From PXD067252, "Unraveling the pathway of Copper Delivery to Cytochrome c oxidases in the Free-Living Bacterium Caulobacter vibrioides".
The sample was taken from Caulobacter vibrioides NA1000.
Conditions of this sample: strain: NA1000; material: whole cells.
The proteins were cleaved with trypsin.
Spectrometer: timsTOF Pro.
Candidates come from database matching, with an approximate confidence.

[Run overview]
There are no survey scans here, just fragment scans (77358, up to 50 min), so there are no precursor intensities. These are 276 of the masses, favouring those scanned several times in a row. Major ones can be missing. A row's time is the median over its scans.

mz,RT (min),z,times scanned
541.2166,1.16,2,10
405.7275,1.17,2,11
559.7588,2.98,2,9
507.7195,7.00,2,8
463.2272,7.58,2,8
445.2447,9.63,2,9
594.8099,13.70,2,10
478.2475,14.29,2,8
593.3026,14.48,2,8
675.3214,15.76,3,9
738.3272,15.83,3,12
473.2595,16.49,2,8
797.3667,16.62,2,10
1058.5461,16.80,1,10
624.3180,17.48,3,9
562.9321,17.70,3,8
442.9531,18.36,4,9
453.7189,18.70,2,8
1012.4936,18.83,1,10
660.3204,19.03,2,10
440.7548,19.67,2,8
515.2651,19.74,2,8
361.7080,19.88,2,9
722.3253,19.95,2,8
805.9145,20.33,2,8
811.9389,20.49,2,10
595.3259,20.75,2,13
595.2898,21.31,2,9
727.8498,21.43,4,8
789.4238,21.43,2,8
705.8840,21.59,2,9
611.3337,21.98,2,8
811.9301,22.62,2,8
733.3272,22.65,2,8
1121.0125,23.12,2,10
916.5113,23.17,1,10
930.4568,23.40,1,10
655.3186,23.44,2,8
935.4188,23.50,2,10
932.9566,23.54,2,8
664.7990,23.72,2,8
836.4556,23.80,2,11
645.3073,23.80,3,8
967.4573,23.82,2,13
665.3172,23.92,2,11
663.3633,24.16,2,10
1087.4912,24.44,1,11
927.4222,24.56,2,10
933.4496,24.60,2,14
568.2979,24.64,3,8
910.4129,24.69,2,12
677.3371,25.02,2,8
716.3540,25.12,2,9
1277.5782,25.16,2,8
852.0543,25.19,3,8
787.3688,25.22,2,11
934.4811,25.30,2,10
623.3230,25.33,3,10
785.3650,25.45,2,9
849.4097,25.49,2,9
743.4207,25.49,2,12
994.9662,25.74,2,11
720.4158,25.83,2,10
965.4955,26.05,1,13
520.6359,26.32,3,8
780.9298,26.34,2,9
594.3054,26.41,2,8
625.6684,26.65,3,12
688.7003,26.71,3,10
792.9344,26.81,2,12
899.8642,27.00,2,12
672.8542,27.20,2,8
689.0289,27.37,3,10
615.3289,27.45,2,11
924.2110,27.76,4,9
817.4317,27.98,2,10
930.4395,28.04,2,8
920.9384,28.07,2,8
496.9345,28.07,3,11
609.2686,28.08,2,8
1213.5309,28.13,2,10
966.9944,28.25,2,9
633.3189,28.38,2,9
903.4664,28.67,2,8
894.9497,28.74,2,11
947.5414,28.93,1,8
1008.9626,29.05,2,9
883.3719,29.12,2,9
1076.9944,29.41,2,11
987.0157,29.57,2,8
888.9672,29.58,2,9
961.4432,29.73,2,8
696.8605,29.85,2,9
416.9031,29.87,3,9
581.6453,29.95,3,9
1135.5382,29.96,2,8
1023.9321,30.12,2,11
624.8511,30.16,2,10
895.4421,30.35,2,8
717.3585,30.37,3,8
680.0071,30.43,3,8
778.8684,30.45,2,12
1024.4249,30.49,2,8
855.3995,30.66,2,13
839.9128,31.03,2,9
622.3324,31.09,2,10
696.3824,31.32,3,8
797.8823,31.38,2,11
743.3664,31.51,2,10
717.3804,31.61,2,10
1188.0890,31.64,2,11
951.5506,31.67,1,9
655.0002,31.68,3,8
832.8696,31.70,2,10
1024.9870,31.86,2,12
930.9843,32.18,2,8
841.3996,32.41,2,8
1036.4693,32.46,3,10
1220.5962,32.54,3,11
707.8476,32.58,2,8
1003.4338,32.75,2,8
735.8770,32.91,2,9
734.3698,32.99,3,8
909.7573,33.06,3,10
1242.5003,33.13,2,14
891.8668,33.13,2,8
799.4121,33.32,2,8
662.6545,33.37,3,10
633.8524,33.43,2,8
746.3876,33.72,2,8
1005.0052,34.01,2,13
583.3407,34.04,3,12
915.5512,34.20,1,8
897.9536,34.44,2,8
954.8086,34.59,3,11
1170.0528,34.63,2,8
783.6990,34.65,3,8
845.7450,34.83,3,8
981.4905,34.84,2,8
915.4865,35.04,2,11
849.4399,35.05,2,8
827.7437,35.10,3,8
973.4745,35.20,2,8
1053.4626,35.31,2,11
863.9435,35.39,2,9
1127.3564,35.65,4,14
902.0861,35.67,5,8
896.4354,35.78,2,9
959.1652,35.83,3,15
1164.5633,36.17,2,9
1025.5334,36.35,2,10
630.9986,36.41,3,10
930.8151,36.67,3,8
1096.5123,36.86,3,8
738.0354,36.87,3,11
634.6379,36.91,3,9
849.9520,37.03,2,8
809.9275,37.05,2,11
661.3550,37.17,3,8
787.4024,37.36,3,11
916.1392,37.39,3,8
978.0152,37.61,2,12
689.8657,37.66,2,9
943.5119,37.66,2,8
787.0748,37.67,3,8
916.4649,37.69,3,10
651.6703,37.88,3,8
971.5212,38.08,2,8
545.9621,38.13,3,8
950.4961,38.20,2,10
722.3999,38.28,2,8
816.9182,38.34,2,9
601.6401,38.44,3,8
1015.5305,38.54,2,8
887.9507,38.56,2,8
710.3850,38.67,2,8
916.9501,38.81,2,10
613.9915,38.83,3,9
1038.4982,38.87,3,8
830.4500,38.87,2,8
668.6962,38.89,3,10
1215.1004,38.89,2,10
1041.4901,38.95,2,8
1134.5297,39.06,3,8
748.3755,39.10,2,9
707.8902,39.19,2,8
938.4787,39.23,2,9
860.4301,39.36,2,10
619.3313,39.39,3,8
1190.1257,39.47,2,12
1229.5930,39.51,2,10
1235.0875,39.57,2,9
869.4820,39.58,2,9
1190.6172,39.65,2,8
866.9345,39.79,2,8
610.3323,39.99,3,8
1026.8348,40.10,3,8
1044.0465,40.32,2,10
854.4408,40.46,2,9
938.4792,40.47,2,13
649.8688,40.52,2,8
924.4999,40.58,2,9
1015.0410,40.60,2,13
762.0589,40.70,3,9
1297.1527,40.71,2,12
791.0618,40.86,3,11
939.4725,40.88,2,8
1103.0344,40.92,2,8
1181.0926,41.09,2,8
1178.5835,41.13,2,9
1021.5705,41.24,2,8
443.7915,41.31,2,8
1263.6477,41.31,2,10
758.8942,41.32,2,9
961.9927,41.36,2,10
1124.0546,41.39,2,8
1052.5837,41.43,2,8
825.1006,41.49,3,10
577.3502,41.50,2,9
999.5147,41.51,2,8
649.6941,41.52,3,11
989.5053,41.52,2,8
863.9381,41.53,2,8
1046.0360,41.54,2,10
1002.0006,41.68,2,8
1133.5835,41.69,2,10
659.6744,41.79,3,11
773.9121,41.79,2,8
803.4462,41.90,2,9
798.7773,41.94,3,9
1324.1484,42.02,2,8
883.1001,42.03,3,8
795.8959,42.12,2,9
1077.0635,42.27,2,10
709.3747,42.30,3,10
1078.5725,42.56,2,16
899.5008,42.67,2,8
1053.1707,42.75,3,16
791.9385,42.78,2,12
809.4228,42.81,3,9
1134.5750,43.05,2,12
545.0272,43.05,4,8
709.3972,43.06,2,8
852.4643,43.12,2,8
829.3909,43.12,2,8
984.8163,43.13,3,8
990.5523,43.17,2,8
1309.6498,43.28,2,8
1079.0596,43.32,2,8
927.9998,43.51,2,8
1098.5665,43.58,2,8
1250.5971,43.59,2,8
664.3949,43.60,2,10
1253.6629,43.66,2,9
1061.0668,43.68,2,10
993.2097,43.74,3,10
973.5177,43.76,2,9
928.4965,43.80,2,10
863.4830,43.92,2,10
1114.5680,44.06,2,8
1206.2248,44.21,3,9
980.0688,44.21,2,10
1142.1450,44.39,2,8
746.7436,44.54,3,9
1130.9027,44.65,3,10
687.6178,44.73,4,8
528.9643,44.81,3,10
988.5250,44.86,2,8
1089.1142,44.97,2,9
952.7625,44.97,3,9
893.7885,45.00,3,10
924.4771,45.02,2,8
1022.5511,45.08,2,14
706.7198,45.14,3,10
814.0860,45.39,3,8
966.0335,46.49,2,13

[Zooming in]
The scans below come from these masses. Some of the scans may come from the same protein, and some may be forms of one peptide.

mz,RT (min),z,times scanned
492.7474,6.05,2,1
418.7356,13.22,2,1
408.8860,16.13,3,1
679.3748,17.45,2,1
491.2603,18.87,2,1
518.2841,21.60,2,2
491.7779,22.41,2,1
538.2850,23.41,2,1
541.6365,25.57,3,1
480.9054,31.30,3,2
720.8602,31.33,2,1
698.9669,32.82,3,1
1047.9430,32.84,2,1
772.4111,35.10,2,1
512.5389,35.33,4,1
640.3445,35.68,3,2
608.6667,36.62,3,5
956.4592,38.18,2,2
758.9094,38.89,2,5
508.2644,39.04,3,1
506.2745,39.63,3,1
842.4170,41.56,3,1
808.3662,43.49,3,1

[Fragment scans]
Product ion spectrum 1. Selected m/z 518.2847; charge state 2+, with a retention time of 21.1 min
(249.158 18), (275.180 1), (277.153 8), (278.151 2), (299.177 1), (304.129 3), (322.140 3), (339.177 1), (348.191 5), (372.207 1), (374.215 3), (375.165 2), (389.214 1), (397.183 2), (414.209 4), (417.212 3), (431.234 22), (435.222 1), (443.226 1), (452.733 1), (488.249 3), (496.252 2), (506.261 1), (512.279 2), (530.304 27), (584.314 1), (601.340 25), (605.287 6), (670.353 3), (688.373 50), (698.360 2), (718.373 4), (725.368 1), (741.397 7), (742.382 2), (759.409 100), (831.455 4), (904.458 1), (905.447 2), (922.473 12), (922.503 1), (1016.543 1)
ID: LYASAVGQAR
Posterior probability: 0.99
Not ruled out: n/a
From: Ubiquinol-cytochrome C reductase chaperone (CCNA_01429, A0A0H3C9C4)
Peak annotations: [(759.41, "y8"), (688.37, "y7"), (530.30, "y5"), (601.34, "y6"), (431.23, "y4"), (249.16, "a2"), (922.47, "y9"), (277.15, "b2"), (741.40, "y8-H2O"), (348.19, "b3"), (414.21, "y4-NH3"), (304.13, "int(YAS-H2O)"), (322.14, "int(YAS)"), (374.22, "y3"), (488.25, "b5-H2O"), (417.21, "b4-H2O"), (742.38, "y8-NH3"), (905.45, "y9-NH3"), (506.26, "b5"), (904.46, "y9-H2O"), (452.73, "y9-H2O²⁺"), (435.22, "b4"), (584.31, "y6-NH3")]
Likely interfering peptide: TTLLSEQNK, 2+, precursor 517.28. Ions: y3 389.21, y5 605.29, y6 718.37, y7 831.46

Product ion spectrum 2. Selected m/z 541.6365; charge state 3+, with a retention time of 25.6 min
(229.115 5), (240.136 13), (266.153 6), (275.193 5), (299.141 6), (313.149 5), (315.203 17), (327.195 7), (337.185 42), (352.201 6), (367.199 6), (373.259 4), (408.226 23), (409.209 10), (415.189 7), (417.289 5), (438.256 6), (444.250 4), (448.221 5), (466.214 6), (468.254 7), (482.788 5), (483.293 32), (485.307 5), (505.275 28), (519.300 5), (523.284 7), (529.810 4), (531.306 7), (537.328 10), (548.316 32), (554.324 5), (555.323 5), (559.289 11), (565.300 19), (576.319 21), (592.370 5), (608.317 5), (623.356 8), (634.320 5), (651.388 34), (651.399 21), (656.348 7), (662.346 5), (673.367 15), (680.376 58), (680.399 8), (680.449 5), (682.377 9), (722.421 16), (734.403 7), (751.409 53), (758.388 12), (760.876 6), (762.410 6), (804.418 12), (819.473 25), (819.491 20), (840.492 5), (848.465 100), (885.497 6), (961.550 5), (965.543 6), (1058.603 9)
ID: VEPAPAPAAPAPAPAPAK
Posterior probability: 0.99
Not ruled out: n/a
From: Esterase lipase family protein FzeB (fzeB, A0A0H3CDE1)
Peak annotations: [(337.19, "int(PAPA)"), (651.39, "y7"), (483.29, "y5"), (505.28, "int(PAPAPA)"), (819.47, "y9"), (408.23, "int(PAPAA)"), (565.30, "b6"), (315.20, "y3"), (722.42, "y8"), (240.14, "int(APA)"), (804.42, "b9"), (1058.60, "y12"), (266.15, "int(PAP)"), (762.41, "y17²⁺"), (229.12, "b2"), (554.32, "y6"), (662.35, "b7"), (961.55, "y11"), (529.81, "y12²⁺")]
Likely interfering peptide: AYPAGSYVVR, 2+, precursor 541.79. Ions: y3 373.26, y5 623.36, y6 680.38, y7 751.41, y8 848.47

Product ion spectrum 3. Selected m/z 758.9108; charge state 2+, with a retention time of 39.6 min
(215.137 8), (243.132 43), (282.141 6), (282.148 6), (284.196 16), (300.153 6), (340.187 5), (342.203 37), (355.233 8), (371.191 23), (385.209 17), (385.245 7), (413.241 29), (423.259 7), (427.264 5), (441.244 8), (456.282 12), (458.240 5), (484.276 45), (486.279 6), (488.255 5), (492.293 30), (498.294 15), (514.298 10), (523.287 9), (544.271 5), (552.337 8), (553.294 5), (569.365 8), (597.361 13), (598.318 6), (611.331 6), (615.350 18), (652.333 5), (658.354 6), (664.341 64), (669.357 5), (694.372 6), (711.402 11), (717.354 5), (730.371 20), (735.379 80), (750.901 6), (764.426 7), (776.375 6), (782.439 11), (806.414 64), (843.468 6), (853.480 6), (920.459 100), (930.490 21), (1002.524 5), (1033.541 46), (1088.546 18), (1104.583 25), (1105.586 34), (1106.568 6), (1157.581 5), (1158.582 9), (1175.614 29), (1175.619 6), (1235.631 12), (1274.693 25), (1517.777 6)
ID: IEVAALNAAGDFVAR
Posterior probability: 0.99
Not ruled out: n/a
From: Glucokinase (CCNA_02549, A0A0H3CAT2)
Peak annotations: [(920.46, "y9"), (735.38, "y7"), (664.34, "y6"), (806.41, "y8"), (1033.54, "y10"), (484.28, "b5"), (243.13, "b2"), (342.20, "b3"), (1105.59, "y11 isotope"), (492.29, "y4"), (413.24, "b4"), (1274.69, "y13"), (1104.58, "y11"), (371.19, "int(EVAA)"), (597.36, "b6"), (456.28, "a5"), (782.44, "b8"), (711.40, "b7"), (1158.58, "y12-NH3"), (355.23, "int(VAAL)"), (215.14, "a2"), (569.37, "a6"), (385.25, "a4"), (764.43, "b8-H2O"), (300.15, "int(EVA)"), (1175.62, "y12"), (694.37, "b7-NH3"), (853.48, "b9")]

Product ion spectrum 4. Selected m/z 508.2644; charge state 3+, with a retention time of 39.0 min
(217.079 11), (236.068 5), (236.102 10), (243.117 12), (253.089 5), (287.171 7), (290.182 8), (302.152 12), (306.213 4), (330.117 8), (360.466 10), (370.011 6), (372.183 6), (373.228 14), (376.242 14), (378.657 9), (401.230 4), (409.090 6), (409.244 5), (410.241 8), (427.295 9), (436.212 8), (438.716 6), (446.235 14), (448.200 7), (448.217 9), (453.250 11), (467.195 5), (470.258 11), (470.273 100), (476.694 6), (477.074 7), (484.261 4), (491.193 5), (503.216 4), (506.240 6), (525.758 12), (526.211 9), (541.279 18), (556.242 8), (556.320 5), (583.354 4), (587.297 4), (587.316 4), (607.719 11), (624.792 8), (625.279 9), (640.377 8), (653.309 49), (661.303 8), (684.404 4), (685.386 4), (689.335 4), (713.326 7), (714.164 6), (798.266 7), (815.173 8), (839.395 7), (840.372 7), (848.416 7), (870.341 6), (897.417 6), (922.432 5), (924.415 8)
ID: DHPFGVWTLPPTR
Posterior probability: 0.99
Not ruled out: n/a
From: Methyltransferase (CCNA_02339, A0A0H3C9K3)
Peak annotations: [(470.27, "y4"), (653.31, "b6"), (302.15, "int(PFG)"), (453.25, "y4-NH3"), (839.40, "b7"), (409.24, "int(TLPP)"), (253.09, "b2"), (922.43, "b8-H2O"), (587.32, "y10²⁺"), (587.30, "int(PFGVW)"), (583.35, "y5"), (684.40, "y6")]

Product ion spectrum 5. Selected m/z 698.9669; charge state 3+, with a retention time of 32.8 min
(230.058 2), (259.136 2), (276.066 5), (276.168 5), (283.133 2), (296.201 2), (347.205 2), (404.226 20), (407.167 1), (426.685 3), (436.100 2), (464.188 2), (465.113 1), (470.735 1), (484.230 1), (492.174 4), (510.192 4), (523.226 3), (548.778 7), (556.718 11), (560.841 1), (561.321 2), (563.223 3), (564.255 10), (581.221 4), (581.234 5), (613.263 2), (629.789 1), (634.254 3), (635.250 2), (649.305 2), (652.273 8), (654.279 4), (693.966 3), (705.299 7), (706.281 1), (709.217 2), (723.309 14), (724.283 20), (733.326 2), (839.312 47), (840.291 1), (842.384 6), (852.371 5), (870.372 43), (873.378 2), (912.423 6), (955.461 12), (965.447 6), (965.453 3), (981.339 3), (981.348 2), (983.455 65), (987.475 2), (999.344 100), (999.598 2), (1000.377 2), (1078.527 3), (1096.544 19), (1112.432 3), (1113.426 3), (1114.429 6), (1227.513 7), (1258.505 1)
ID: EADGHAAAFLIC[Carbamidomethyl]DC[Carbamidomethyl]C[Carbamidomethyl]GATR
Posterior probability: 0.99
Not ruled out: n/a
From: Zinc uptake regulation protein (CCNA_00362, A0A0H3C4D3)
Peak annotations: [(999.34, "y8"), (983.46, "b10"), (839.31, "y7"), (870.37, "b9"), (404.23, "y4"), (724.28, "y6"), (1096.54, "b11"), (723.31, "b8"), (955.46, "a10"), (556.72, "y9²⁺"), (564.26, "y5"), (652.27, "b7"), (705.30, "b8-H2O"), (548.78, "b11²⁺"), (842.38, "a9"), (965.45, "b10-H2O"), (276.17, "y2"), (581.23, "b6"), (276.07, "int(C[Carbamidomethyl]D)"), (852.37, "b9-H2O"), (510.19, "b5"), (492.17, "b5-H2O"), (634.25, "b7-H2O"), (426.69, "b9-H2O²⁺"), (1112.43, "y9"), (563.22, "b6-H2O"), (981.34, "y8-H2O"), (1078.53, "b11-H2O"), (259.14, "y2-NH3"), (347.21, "y3"), (613.26, "y10²⁺"), (706.28, "y6-H2O")]

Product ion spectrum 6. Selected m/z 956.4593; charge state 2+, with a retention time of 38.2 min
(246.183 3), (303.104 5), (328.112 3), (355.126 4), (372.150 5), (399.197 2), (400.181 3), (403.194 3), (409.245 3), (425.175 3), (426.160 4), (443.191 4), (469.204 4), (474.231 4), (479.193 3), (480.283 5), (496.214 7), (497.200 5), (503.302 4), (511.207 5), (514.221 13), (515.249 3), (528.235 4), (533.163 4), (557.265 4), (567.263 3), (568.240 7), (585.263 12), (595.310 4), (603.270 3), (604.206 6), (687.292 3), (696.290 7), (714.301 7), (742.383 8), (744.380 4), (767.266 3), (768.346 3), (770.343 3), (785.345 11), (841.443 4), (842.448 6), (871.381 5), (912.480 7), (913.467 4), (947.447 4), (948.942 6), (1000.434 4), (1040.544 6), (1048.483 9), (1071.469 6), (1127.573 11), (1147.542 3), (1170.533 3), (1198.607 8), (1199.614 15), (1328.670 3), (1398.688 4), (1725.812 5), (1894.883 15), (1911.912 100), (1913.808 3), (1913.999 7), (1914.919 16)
ID: GQGEAAAEASQAVFDAYVK
Posterior probability: 0.98
Not ruled out: n/a
From: Ubiquinol-cytochrome C reductase chaperone (CCNA_01429, A0A0H3C9C4)
Peak annotations: [(1911.91, "precursor"), (514.22, "b6"), (585.26, "b7"), (1127.57, "y10"), (785.35, "b9"), (742.38, "y6"), (1198.61, "y11"), (912.48, "y8"), (714.30, "b8"), (568.24, "b7-NH3"), (496.21, "b6-H2O"), (696.29, "b8-H2O"), (1071.47, "b12"), (1040.54, "y9"), (480.28, "y4"), (497.20, "b6-NH3"), (372.15, "b4"), (947.45, "precursor-H2O²⁺"), (841.44, "y7"), (426.16, "b5-NH3"), (355.13, "b4-NH3"), (443.19, "b5"), (557.27, "a7"), (595.31, "y5"), (1398.69, "y13"), (1000.43, "b11"), (409.25, "y3"), (425.18, "b5-H2O"), (246.18, "y2"), (1170.53, "b13")]

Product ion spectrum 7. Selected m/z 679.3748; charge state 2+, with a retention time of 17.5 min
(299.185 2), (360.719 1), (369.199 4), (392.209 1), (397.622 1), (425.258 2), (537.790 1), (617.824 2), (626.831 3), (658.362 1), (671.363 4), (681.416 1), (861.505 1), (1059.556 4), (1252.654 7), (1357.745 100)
ID: AARPTLHLEHGR
Posterior probability: 0.60
Not ruled out: other 0.40
From: Cell division ATP-binding protein FtsE (ftsE, A0A0H3CBQ9), if the peptide is right
Peak annotations: [(1357.75, "precursor"), (369.20, "y3"), (1059.56, "y9"), (299.19, "b3")]

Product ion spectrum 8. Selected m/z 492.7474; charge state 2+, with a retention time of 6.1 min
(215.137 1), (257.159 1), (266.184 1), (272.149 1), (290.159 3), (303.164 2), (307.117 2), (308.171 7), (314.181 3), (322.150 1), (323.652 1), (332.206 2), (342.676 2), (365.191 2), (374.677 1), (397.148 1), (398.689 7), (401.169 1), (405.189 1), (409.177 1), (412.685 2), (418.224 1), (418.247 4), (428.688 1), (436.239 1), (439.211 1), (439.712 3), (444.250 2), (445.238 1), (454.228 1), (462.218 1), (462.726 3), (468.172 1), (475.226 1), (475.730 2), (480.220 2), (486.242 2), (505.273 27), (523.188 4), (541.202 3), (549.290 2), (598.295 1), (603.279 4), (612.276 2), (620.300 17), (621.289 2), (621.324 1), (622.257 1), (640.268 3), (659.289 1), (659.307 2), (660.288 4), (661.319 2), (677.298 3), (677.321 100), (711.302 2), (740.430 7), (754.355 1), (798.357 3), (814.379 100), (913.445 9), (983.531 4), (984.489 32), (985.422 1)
ID: AVHGDSSGVR
Posterior probability: 0.99
Not ruled out: n/a
From: Glucokinase (CCNA_02549, A0A0H3CAT2)
Peak annotations: [(677.32, "y7"), (814.38, "y8"), (984.49, "precursor"), (505.27, "y5"), (620.30, "y6"), (913.45, "y9"), (398.69, "y8-H2O²⁺"), (308.17, "b3"), (660.29, "y7-NH3"), (290.16, "b3-H2O"), (314.18, "y3-NH3"), (365.19, "b4"), (480.22, "b5"), (711.30, "b8"), (659.31, "y7-H2O"), (397.15, "int(HGDS)"), (257.16, "y2-NH3")]

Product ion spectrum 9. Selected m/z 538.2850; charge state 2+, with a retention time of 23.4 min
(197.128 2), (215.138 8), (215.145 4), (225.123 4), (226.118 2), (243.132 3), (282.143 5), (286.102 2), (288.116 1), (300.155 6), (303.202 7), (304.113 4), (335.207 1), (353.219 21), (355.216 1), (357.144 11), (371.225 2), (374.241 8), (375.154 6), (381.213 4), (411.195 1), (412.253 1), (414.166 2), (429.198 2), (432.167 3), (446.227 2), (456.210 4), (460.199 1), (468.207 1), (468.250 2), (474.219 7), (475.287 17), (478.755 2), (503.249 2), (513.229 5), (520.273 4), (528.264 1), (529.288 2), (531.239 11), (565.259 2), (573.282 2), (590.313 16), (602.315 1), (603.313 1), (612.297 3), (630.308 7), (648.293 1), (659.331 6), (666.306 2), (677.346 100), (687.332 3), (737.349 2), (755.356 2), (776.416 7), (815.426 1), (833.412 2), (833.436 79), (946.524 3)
ID: EIGVSDTAVGK
Posterior probability: 0.99
Not ruled out: n/a
From: Ubiquinol-cytochrome C reductase chaperone (CCNA_01429, A0A0H3C9C4)
Peak annotations: [(677.35, "y7"), (833.44, "y9"), (475.29, "y5"), (590.31, "y6"), (215.14, "a2"), (374.24, "y4"), (776.42, "y8"), (303.20, "y3"), (300.16, "b3"), (659.33, "y7-H2O"), (282.14, "b3-H2O"), (381.21, "b4-H2O"), (304.11, "int(SDT)"), (225.12, "b2-H2O"), (243.13, "b2"), (946.52, "y10"), (755.36, "b8-H2O"), (573.28, "y6-NH3"), (286.10, "int(SDT-H2O)"), (468.25, "b5-H2O"), (815.43, "y9-H2O")]

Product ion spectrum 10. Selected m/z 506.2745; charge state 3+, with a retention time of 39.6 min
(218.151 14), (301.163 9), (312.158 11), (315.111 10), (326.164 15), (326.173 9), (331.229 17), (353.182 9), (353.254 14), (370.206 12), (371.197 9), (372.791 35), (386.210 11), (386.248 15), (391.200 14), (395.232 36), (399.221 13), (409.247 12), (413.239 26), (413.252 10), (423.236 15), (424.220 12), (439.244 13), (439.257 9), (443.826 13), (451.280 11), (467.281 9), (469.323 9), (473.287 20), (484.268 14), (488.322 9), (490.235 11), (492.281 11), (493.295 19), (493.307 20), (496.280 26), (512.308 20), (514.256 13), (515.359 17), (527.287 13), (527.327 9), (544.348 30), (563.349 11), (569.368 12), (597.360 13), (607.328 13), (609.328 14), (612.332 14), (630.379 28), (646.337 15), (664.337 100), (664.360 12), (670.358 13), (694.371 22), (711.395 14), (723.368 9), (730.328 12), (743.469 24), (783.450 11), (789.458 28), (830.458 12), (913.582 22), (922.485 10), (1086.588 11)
Same neutral mass as scan 3, in a different charge state and at about the same time. The peaks in common include scan 3's b4, b5, b6, b7 and y6.
ID: IEVAALNAAGDFVAR
Posterior probability: 0.90
Not ruled out: n/a
From: Glucokinase (CCNA_02549, A0A0H3CAT2)
Peak annotations: [(664.34, "y6"), (395.23, "b4-H2O"), (413.24, "b4"), (694.37, "b7-NH3"), (646.34, "y6-H2O"), (484.27, "b5"), (711.40, "b7"), (597.36, "b6"), (607.33, "y5"), (370.21, "int(AALN)"), (1086.59, "y11-H2O")]

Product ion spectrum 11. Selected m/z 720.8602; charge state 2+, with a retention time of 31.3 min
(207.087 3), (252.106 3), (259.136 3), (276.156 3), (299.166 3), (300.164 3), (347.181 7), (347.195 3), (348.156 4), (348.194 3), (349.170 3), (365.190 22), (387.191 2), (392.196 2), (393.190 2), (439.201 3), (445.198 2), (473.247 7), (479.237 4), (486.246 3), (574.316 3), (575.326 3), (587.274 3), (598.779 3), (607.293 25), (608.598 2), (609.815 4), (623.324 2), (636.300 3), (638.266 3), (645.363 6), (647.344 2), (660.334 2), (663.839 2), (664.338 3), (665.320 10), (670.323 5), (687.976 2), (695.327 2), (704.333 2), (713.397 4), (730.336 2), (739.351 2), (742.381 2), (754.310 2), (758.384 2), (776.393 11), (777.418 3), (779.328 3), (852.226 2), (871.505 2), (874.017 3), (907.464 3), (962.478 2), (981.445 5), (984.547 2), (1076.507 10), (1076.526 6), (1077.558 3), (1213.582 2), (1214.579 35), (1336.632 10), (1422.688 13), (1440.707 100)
ID: NLHNWMAGGIAEK
Posterior probability: 0.99
Not ruled out: n/a
From: Methyltransferase (CCNA_02339, A0A0H3C9K3)
Peak annotations: [(1440.71, "precursor"), (607.29, "y11²⁺"), (365.19, "b3"), (776.39, "y8"), (665.32, "b5"), (1076.51, "b10-H2O"), (347.18, "b3-H2O"), (645.36, "y7"), (1076.53, "y10"), (981.45, "b9"), (479.24, "b4"), (347.20, "y3"), (779.33, "b6-NH3"), (664.34, "y12²⁺ isotope"), (598.78, "y11-NH3²⁺"), (574.32, "y6"), (276.16, "y2"), (758.38, "y8-H2O"), (962.48, "y9"), (1213.58, "y11"), (663.84, "y12²⁺")]

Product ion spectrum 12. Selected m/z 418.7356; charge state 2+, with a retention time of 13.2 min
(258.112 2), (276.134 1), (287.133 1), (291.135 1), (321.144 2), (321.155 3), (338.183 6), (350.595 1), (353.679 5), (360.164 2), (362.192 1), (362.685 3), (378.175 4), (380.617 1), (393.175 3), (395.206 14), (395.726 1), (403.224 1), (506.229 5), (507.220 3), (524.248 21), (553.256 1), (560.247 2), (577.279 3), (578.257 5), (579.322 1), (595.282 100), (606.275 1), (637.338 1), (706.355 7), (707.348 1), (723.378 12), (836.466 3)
ID: LKAEGYR
Posterior probability: 0.99
Not ruled out: n/a
From: Esterase lipase family protein FzeB (fzeB, A0A0H3CDE1)
Peak annotations: [(595.28, "y5"), (524.25, "y4"), (395.21, "y3"), (723.38, "y6"), (706.36, "y6-NH3"), (338.18, "y2"), (353.68, "y6-NH3²⁺"), (506.23, "y4-H2O"), (578.26, "y5-NH3"), (378.18, "y3-NH3"), (507.22, "y4-NH3"), (836.47, "precursor"), (321.16, "y2-NH3"), (577.28, "y5-H2O"), (362.19, "y6²⁺")]

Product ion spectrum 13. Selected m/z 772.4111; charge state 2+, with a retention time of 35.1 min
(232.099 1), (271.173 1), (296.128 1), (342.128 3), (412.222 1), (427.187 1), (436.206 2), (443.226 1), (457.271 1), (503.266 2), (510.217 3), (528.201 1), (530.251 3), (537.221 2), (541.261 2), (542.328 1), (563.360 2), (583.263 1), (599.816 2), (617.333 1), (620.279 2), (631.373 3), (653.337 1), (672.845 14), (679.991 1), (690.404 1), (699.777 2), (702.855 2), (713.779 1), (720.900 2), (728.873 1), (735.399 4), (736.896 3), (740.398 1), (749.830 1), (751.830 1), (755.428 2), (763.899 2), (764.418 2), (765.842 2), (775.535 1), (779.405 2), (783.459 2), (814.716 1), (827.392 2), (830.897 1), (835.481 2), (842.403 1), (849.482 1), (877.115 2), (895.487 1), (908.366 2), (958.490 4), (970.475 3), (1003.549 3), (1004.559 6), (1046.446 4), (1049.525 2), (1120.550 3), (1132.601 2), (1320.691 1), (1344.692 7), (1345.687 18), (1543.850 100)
ID: AKPDEPAFGLTLER
Posterior probability: 0.90
Not ruled out: n/a
From: DUF2939 domain-containing protein (CCNA_01828, A0A0H3C8W7)
Peak annotations: [(672.85, "y12²⁺"), (1344.69, "y12"), (1003.55, "y9"), (736.90, "y13²⁺"), (631.37, "y5"), (541.26, "b5"), (1132.60, "y10"), (763.90, "precursor-NH3²⁺"), (835.48, "y7"), (412.22, "b4")]

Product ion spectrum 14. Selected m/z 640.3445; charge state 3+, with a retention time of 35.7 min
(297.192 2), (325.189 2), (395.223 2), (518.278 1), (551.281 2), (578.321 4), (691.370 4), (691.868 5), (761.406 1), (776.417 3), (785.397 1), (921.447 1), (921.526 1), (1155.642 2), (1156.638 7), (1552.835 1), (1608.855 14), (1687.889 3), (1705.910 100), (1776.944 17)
ID: AAAPGGLPEPHHLYITFK
Posterior probability: 0.90
Not ruled out: n/a
From: Adapter for ClpXP proteolysis of tmRNA-tagged proteins SspB (sspB, A0A0H3C8F2)
Peak annotations: [(1705.91, "y15"), (1776.94, "y16"), (1608.86, "y14"), (691.87, "y11²⁺ isotope"), (691.37, "y11²⁺"), (578.32, "y9²⁺"), (776.42, "y13²⁺"), (1687.89, "y15-H2O"), (1155.64, "y9"), (325.19, "int(PGGL)"), (551.28, "int(PGGLPE)"), (921.53, "y7"), (761.41, "int(PHHLYI)")]

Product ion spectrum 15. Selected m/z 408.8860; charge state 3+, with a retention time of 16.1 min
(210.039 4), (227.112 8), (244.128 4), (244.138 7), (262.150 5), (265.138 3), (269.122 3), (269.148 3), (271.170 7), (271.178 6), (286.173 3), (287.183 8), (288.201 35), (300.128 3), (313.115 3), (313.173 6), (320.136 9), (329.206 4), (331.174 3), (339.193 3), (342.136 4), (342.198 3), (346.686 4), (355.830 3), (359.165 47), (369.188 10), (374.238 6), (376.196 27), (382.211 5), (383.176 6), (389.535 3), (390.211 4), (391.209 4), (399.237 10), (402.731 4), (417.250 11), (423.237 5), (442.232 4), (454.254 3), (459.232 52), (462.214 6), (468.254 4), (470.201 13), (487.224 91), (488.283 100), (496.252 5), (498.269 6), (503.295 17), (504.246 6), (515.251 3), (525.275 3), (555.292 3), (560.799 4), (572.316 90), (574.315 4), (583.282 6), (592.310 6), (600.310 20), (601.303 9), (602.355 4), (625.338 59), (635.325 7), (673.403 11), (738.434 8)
ID: SRDQIHAEIR
Posterior probability: 0.99
Not ruled out: n/a
From: UrcA family protein (CCNA_03896, A0A0H3IA78)
Peak annotations: [(488.28, "y4"), (487.22, "b4"), (572.32, "a5"), (625.34, "y5"), (459.23, "a4"), (359.17, "b3"), (288.20, "y2"), (600.31, "b5"), (470.20, "b4-NH3"), (417.25, "y3"), (399.24, "y3-H2O"), (369.19, "b6²⁺"), (738.43, "y6"), (227.11, "b2-NH3"), (244.14, "b2"), (271.18, "y2-NH3"), (313.17, "y5²⁺"), (583.28, "b5-NH3"), (342.14, "b3-NH3"), (560.80, "y9-NH3²⁺"), (331.17, "a3")]

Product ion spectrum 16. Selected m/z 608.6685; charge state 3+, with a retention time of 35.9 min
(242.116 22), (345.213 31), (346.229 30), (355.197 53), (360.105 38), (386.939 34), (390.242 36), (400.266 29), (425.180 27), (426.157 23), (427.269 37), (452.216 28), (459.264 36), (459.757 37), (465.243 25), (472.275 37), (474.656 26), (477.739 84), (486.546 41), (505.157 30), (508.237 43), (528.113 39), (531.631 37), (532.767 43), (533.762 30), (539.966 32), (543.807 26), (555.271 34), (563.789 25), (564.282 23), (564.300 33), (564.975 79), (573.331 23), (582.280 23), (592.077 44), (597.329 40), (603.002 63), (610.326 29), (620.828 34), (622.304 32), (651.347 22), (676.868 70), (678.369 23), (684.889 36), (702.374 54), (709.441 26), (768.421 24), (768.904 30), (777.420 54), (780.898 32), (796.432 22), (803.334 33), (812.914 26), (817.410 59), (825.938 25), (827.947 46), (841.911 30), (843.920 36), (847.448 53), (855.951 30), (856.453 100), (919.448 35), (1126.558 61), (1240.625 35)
ID: LGTTVLIATHDEDLVAR
Posterior probability: 0.90
Not ruled out: n/a
From: Cell division ATP-binding protein FtsE (ftsE, A0A0H3CBQ9)
Peak annotations: [(477.74, "y8²⁺"), (676.87, "y12²⁺"), (603.00, "precursor-NH3³⁺"), (1126.56, "y10"), (817.41, "y7"), (702.37, "y6"), (355.20, "b4-H2O"), (847.45, "y16-NH3²⁺"), (360.11, "int(DED)"), (472.28, "b5"), (555.27, "y10-NH3²⁺"), (855.95, "y16²⁺"), (425.18, "int(ATHD)"), (563.79, "y10²⁺"), (768.42, "y14-NH3²⁺"), (573.33, "y5")]

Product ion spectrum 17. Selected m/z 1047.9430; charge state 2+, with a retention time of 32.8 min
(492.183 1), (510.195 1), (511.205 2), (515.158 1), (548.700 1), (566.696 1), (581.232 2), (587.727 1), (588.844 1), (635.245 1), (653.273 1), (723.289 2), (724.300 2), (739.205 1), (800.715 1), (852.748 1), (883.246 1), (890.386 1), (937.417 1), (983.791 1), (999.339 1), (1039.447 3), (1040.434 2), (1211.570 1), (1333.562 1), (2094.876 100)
Same neutral mass as scan 5, at another charge and at about the same time. Shared peaks include scan 5's b5, b6, y6 and y8.
ID: EADGHAAAFLIC[Carbamidomethyl]DC[Carbamidomethyl]C[Carbamidomethyl]GATR
Posterior probability: 0.90
Not ruled out: n/a
From: Zinc uptake regulation protein (CCNA_00362, A0A0H3C4D3)
Peak annotations: [(2094.88, "precursor"), (1039.45, "precursor-NH3²⁺"), (724.30, "y6"), (581.23, "b6"), (510.20, "b5"), (492.18, "b5-H2O"), (999.34, "y8"), (890.39, "y16²⁺")]

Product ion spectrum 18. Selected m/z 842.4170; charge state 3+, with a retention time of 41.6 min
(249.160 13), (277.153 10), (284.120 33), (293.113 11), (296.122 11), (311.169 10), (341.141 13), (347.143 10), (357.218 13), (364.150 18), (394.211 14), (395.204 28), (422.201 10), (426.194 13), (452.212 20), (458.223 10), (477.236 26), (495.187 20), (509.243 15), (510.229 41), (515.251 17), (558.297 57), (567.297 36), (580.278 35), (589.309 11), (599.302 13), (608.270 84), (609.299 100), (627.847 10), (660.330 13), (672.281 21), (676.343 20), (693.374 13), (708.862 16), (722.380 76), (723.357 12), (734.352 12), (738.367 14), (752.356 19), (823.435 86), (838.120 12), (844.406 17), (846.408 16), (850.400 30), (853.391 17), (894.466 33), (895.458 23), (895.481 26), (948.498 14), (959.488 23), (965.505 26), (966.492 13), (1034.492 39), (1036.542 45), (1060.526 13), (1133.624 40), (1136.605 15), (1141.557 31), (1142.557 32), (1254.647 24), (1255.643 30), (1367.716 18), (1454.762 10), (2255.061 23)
ID: LYEAMLETTGPADPAAATIVDGYR
Posterior probability: 0.99
Not ruled out: n/a
From: Methyltransferase (CCNA_02339, A0A0H3C9K3)
Peak annotations: [(609.30, "y5"), (823.44, "y7"), (608.27, "b5"), (722.38, "y6"), (558.30, "y11-H2O²⁺"), (1036.54, "y10"), (510.23, "y4"), (1034.49, "b9-H2O"), (567.30, "y11²⁺"), (580.28, "a5"), (894.47, "y8"), (850.40, "b7"), (395.20, "y3"), (965.51, "y9"), (477.24, "b4"), (959.49, "y19²⁺"), (452.21, "int(PADPA)"), (495.19, "int(YEAM)"), (364.15, "int(YEA)"), (708.86, "y14²⁺"), (660.33, "y13²⁺"), (1060.53, "y21²⁺"), (249.16, "a2"), (293.11, "int(YE)"), (311.17, "int(PAAA)"), (277.15, "b2")]

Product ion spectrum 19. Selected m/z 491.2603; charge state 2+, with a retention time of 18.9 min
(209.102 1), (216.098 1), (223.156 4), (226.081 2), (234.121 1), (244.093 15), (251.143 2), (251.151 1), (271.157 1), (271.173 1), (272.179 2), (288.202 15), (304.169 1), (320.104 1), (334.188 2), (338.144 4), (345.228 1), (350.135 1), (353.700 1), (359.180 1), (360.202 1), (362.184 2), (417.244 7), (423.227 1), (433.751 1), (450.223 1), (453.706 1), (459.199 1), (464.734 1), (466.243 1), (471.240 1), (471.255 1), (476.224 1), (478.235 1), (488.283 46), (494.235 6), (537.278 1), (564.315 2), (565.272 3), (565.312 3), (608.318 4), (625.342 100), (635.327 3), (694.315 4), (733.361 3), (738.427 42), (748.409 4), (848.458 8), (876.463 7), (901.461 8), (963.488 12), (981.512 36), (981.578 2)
Compared with scan 15, the neutral mass is about 243.13 Da lighter. The peaks in common include that scan's y2, y3, y4, y5 and y6. Moved by the same mass: scan 15's b4 to 244.09 (b2 here).
ID: DQIHAEIR
Posterior probability: 0.99
Not ruled out: n/a
From: UrcA family protein (CCNA_03896, A0A0H3IA78)
Peak annotations: [(625.34, "y5"), (488.28, "y4"), (738.43, "y6"), (981.51, "precursor"), (244.09, "b2"), (288.20, "y2"), (417.24, "y3"), (494.24, "b4"), (694.32, "b6"), (608.32, "y5-NH3"), (338.14, "int(HAE)"), (223.16, "int(IH-CO)"), (565.27, "b5"), (226.08, "b2-H2O"), (271.17, "y2-NH3"), (251.15, "int(IH)"), (466.24, "a4"), (209.10, "int(HA)"), (471.26, "y4-NH3"), (537.28, "a5"), (216.10, "a2"), (304.17, "y5-H2O²⁺"), (476.22, "b4-H2O")]

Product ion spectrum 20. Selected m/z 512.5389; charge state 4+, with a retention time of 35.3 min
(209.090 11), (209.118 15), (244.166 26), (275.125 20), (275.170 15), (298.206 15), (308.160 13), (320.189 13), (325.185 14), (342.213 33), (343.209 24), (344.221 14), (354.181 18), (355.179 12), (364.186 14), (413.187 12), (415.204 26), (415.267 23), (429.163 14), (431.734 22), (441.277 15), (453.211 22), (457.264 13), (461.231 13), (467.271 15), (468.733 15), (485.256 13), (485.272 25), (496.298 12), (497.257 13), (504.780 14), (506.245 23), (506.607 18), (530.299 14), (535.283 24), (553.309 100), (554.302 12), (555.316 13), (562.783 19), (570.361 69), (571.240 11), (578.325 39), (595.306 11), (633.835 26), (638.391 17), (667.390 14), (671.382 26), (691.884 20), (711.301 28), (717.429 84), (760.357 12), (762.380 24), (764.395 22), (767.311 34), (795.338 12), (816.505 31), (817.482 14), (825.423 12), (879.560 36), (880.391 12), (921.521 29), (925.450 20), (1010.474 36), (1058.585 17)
ID: KAAAPGGLPEPHHLYITFK
Posterior probability: 0.90
Not ruled out: n/a
From: Adapter for ClpXP proteolysis of tmRNA-tagged proteins SspB (sspB, A0A0H3C8F2)
Peak annotations: [(553.31, "b7"), (578.33, "y9²⁺"), (342.21, "b4"), (921.52, "y7"), (633.84, "y10-H2O²⁺"), (671.38, "y5"), (1058.59, "y8"), (325.19, "b4-NH3")]

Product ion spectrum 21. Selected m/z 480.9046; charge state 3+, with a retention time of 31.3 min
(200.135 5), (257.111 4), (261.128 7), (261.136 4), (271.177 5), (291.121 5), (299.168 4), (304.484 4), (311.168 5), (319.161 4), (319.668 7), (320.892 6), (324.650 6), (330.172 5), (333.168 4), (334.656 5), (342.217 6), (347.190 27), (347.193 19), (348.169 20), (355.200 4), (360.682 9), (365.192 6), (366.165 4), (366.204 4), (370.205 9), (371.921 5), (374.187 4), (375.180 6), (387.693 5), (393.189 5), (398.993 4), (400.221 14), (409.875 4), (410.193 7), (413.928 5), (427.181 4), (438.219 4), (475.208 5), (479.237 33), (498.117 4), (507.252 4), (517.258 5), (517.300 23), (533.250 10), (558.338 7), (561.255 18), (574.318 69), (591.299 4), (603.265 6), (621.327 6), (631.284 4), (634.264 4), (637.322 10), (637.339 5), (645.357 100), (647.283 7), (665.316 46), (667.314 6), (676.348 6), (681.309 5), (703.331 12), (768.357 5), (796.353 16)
Same neutral mass as scan 11, at another charge and at about the same time. The peaks in common include scan 11's b3, b4, b5, y3, y6 and y7.
ID: NLHNWMAGGIAEK
Posterior probability: 0.99
Not ruled out: n/a
From: Methyltransferase (CCNA_02339, A0A0H3C9K3)
Peak annotations: [(645.36, "y7"), (574.32, "y6"), (665.32, "b5"), (479.24, "b4"), (517.30, "y5"), (348.17, "b3-NH3"), (347.19, "y3"), (796.35, "b6"), (637.32, "a5"), (324.65, "b5-NH3²⁺"), (365.19, "b3"), (768.36, "a6")]

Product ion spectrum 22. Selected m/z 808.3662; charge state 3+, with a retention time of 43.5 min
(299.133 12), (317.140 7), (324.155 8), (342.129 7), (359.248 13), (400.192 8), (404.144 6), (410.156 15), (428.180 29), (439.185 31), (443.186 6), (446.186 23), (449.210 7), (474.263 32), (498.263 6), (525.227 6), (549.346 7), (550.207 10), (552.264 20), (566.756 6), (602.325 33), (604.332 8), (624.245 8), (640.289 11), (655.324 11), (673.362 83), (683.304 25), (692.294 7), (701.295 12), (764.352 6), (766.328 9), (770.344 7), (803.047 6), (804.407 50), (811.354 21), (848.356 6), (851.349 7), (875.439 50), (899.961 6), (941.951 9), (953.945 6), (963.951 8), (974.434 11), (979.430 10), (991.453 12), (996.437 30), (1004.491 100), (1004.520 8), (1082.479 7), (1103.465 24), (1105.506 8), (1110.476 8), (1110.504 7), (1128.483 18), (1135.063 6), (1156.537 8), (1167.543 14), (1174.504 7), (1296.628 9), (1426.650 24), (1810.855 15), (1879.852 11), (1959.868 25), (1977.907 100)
ID: SQTEPPEDLMQYEAMAQDALR
Posterior probability: 0.99
Not ruled out: n/a
From: Adapter for ClpXP proteolysis of tmRNA-tagged proteins SspB (sspB, A0A0H3C8F2)
Peak annotations: [(1004.49, "y9"), (1977.91, "y17"), (673.36, "y6"), (875.44, "y8"), (804.41, "y7"), (602.33, "y5"), (474.26, "y4"), (439.19, "int(PPED)"), (428.18, "b4-H2O"), (1959.87, "y17-H2O"), (683.30, "int(PPEDLM)"), (1426.65, "y12"), (446.19, "b4"), (552.26, "int(PPEDL)"), (1128.48, "b10"), (1167.54, "y10"), (299.13, "b3-H2O"), (640.29, "b6"), (979.43, "b9-H2O"), (1110.48, "b10-H2O"), (324.16, "int(EPP)"), (342.13, "int(PED)"), (317.14, "b3"), (525.23, "b5-H2O")]

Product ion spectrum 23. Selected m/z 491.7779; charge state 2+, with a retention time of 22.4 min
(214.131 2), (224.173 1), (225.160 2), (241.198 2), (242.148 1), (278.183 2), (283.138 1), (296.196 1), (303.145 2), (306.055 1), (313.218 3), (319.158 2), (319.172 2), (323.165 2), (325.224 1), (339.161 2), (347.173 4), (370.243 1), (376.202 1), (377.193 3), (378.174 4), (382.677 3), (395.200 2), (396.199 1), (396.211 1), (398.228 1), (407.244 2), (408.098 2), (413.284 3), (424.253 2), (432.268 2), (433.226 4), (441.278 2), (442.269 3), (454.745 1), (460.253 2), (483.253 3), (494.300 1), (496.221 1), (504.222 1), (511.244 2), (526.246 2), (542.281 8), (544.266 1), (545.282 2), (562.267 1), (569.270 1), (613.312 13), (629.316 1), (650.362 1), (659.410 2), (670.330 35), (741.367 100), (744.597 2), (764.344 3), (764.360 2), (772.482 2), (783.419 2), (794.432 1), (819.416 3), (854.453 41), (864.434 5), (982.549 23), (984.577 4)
ID: KLAGAFYGR
Posterior probability: 0.99
Not ruled out: n/a
From: Ubiquinol-cytochrome C reductase chaperone (CCNA_01429, A0A0H3C9C4)
Peak annotations: [(741.37, "y7"), (854.45, "y8"), (670.33, "y6"), (982.55, "precursor"), (613.31, "y5"), (542.28, "y4"), (378.17, "y3-NH3"), (347.17, "int(AGAF)"), (313.22, "b3"), (413.28, "a5"), (377.19, "y3-H2O"), (441.28, "b5"), (395.20, "y3"), (225.16, "b2-NH3"), (424.25, "b5-NH3"), (214.13, "y2-H2O"), (396.21, "b8-NH3²⁺"), (296.20, "b3-NH3"), (224.17, "b2-H2O"), (370.24, "b4"), (242.15, "int(LAG)")]

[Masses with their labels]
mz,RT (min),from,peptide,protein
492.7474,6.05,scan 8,AVHGDSSGVR,Glucokinase (A0A0H3CAT2)
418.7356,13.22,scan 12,LKAEGYR,fzeB
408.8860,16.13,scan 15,SRDQIHAEIR,UrcA family protein (A0A0H3IA78)
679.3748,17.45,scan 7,AARPTLHLEHGR (uncertain),"ftsE, if the peptide is right"
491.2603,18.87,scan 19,DQIHAEIR,UrcA family protein (A0A0H3IA78)
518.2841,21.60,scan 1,LYASAVGQAR,Ubiquinol-cytochrome C reductase chaperone (A0A0H3C9C4)
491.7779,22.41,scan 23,KLAGAFYGR,Ubiquinol-cytochrome C reductase chaperone (A0A0H3C9C4)
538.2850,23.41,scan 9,EIGVSDTAVGK,Ubiquinol-cytochrome C reductase chaperone (A0A0H3C9C4)
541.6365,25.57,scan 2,VEPAPAPAAPAPAPAPAK,fzeB
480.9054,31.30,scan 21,NLHNWMAGGIAEK,Methyltransferase (A0A0H3C9K3)
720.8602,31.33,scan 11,NLHNWMAGGIAEK,Methyltransferase (A0A0H3C9K3)
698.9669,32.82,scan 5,EADGHAAAFLIC[Carbamidomethyl]DC[Carbamidomethyl]C[Carbamidomethyl]GATR,Zinc uptake regulation protein (A0A0H3C4D3)
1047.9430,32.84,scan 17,EADGHAAAFLIC[Carbamidomethyl]DC[Carbamidomethyl]C[Carbamidomethyl]GATR,Zinc uptake regulation protein (A0A0H3C4D3)
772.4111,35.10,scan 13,AKPDEPAFGLTLER,DUF2939 domain-containing protein (A0A0H3C8W7)
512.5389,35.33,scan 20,KAAAPGGLPEPHHLYITFK,sspB
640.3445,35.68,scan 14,AAAPGGLPEPHHLYITFK,sspB
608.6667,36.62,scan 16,LGTTVLIATHDEDLVAR,ftsE
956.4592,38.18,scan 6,GQGEAAAEASQAVFDAYVK,Ubiquinol-cytochrome C reductase chaperone (A0A0H3C9C4)
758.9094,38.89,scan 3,IEVAALNAAGDFVAR,Glucokinase (A0A0H3CAT2)
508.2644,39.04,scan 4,DHPFGVWTLPPTR,Methyltransferase (A0A0H3C9K3)
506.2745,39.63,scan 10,IEVAALNAAGDFVAR,Glucokinase (A0A0H3CAT2)
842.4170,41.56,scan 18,LYEAMLETTGPADPAAATIVDGYR,Methyltransferase (A0A0H3C9K3)
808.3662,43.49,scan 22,SQTEPPEDLMQYEAMAQDALR,sspB

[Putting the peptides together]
- Scans 1, 6, 9 and 23: 4 peptides of Ubiquinol-cytochrome C reductase chaperone (CCNA_01429, A0A0H3C9C4). These scans cover residues 19-28, 62-80, 88-98 and 102-110 of its 176 residues.
- Scans 2 and 12: 2 peptides of Esterase lipase family protein FzeB (fzeB, A0A0H3CDE1). These scans cover residues 25-31 and 265-282 of its 438 residues.
- Scans 3, 8 and 10: 2 peptides of Glucokinase (CCNA_02549, A0A0H3CAT2). These scans cover residues 13-27 and 277-286 of its 296 residues.
- Scans 4, 11, 18 and 21: 3 peptides of Methyltransferase (CCNA_02339, A0A0H3C9K3). These scans cover residues 109-132, 171-183 and 251-263 of its 298 residues.
- Scans 14, 20 and 22: 3 peptides of Adapter for ClpXP proteolysis of tmRNA-tagged proteins SspB (sspB, A0A0H3C8F2). These scans cover residues 2-22 and 31-49 of its 162 residues.
- Scans 15 and 19: 2 peptides of UrcA family protein (CCNA_03896, A0A0H3IA78). These scans cover residues 105-114 of its 155 residues.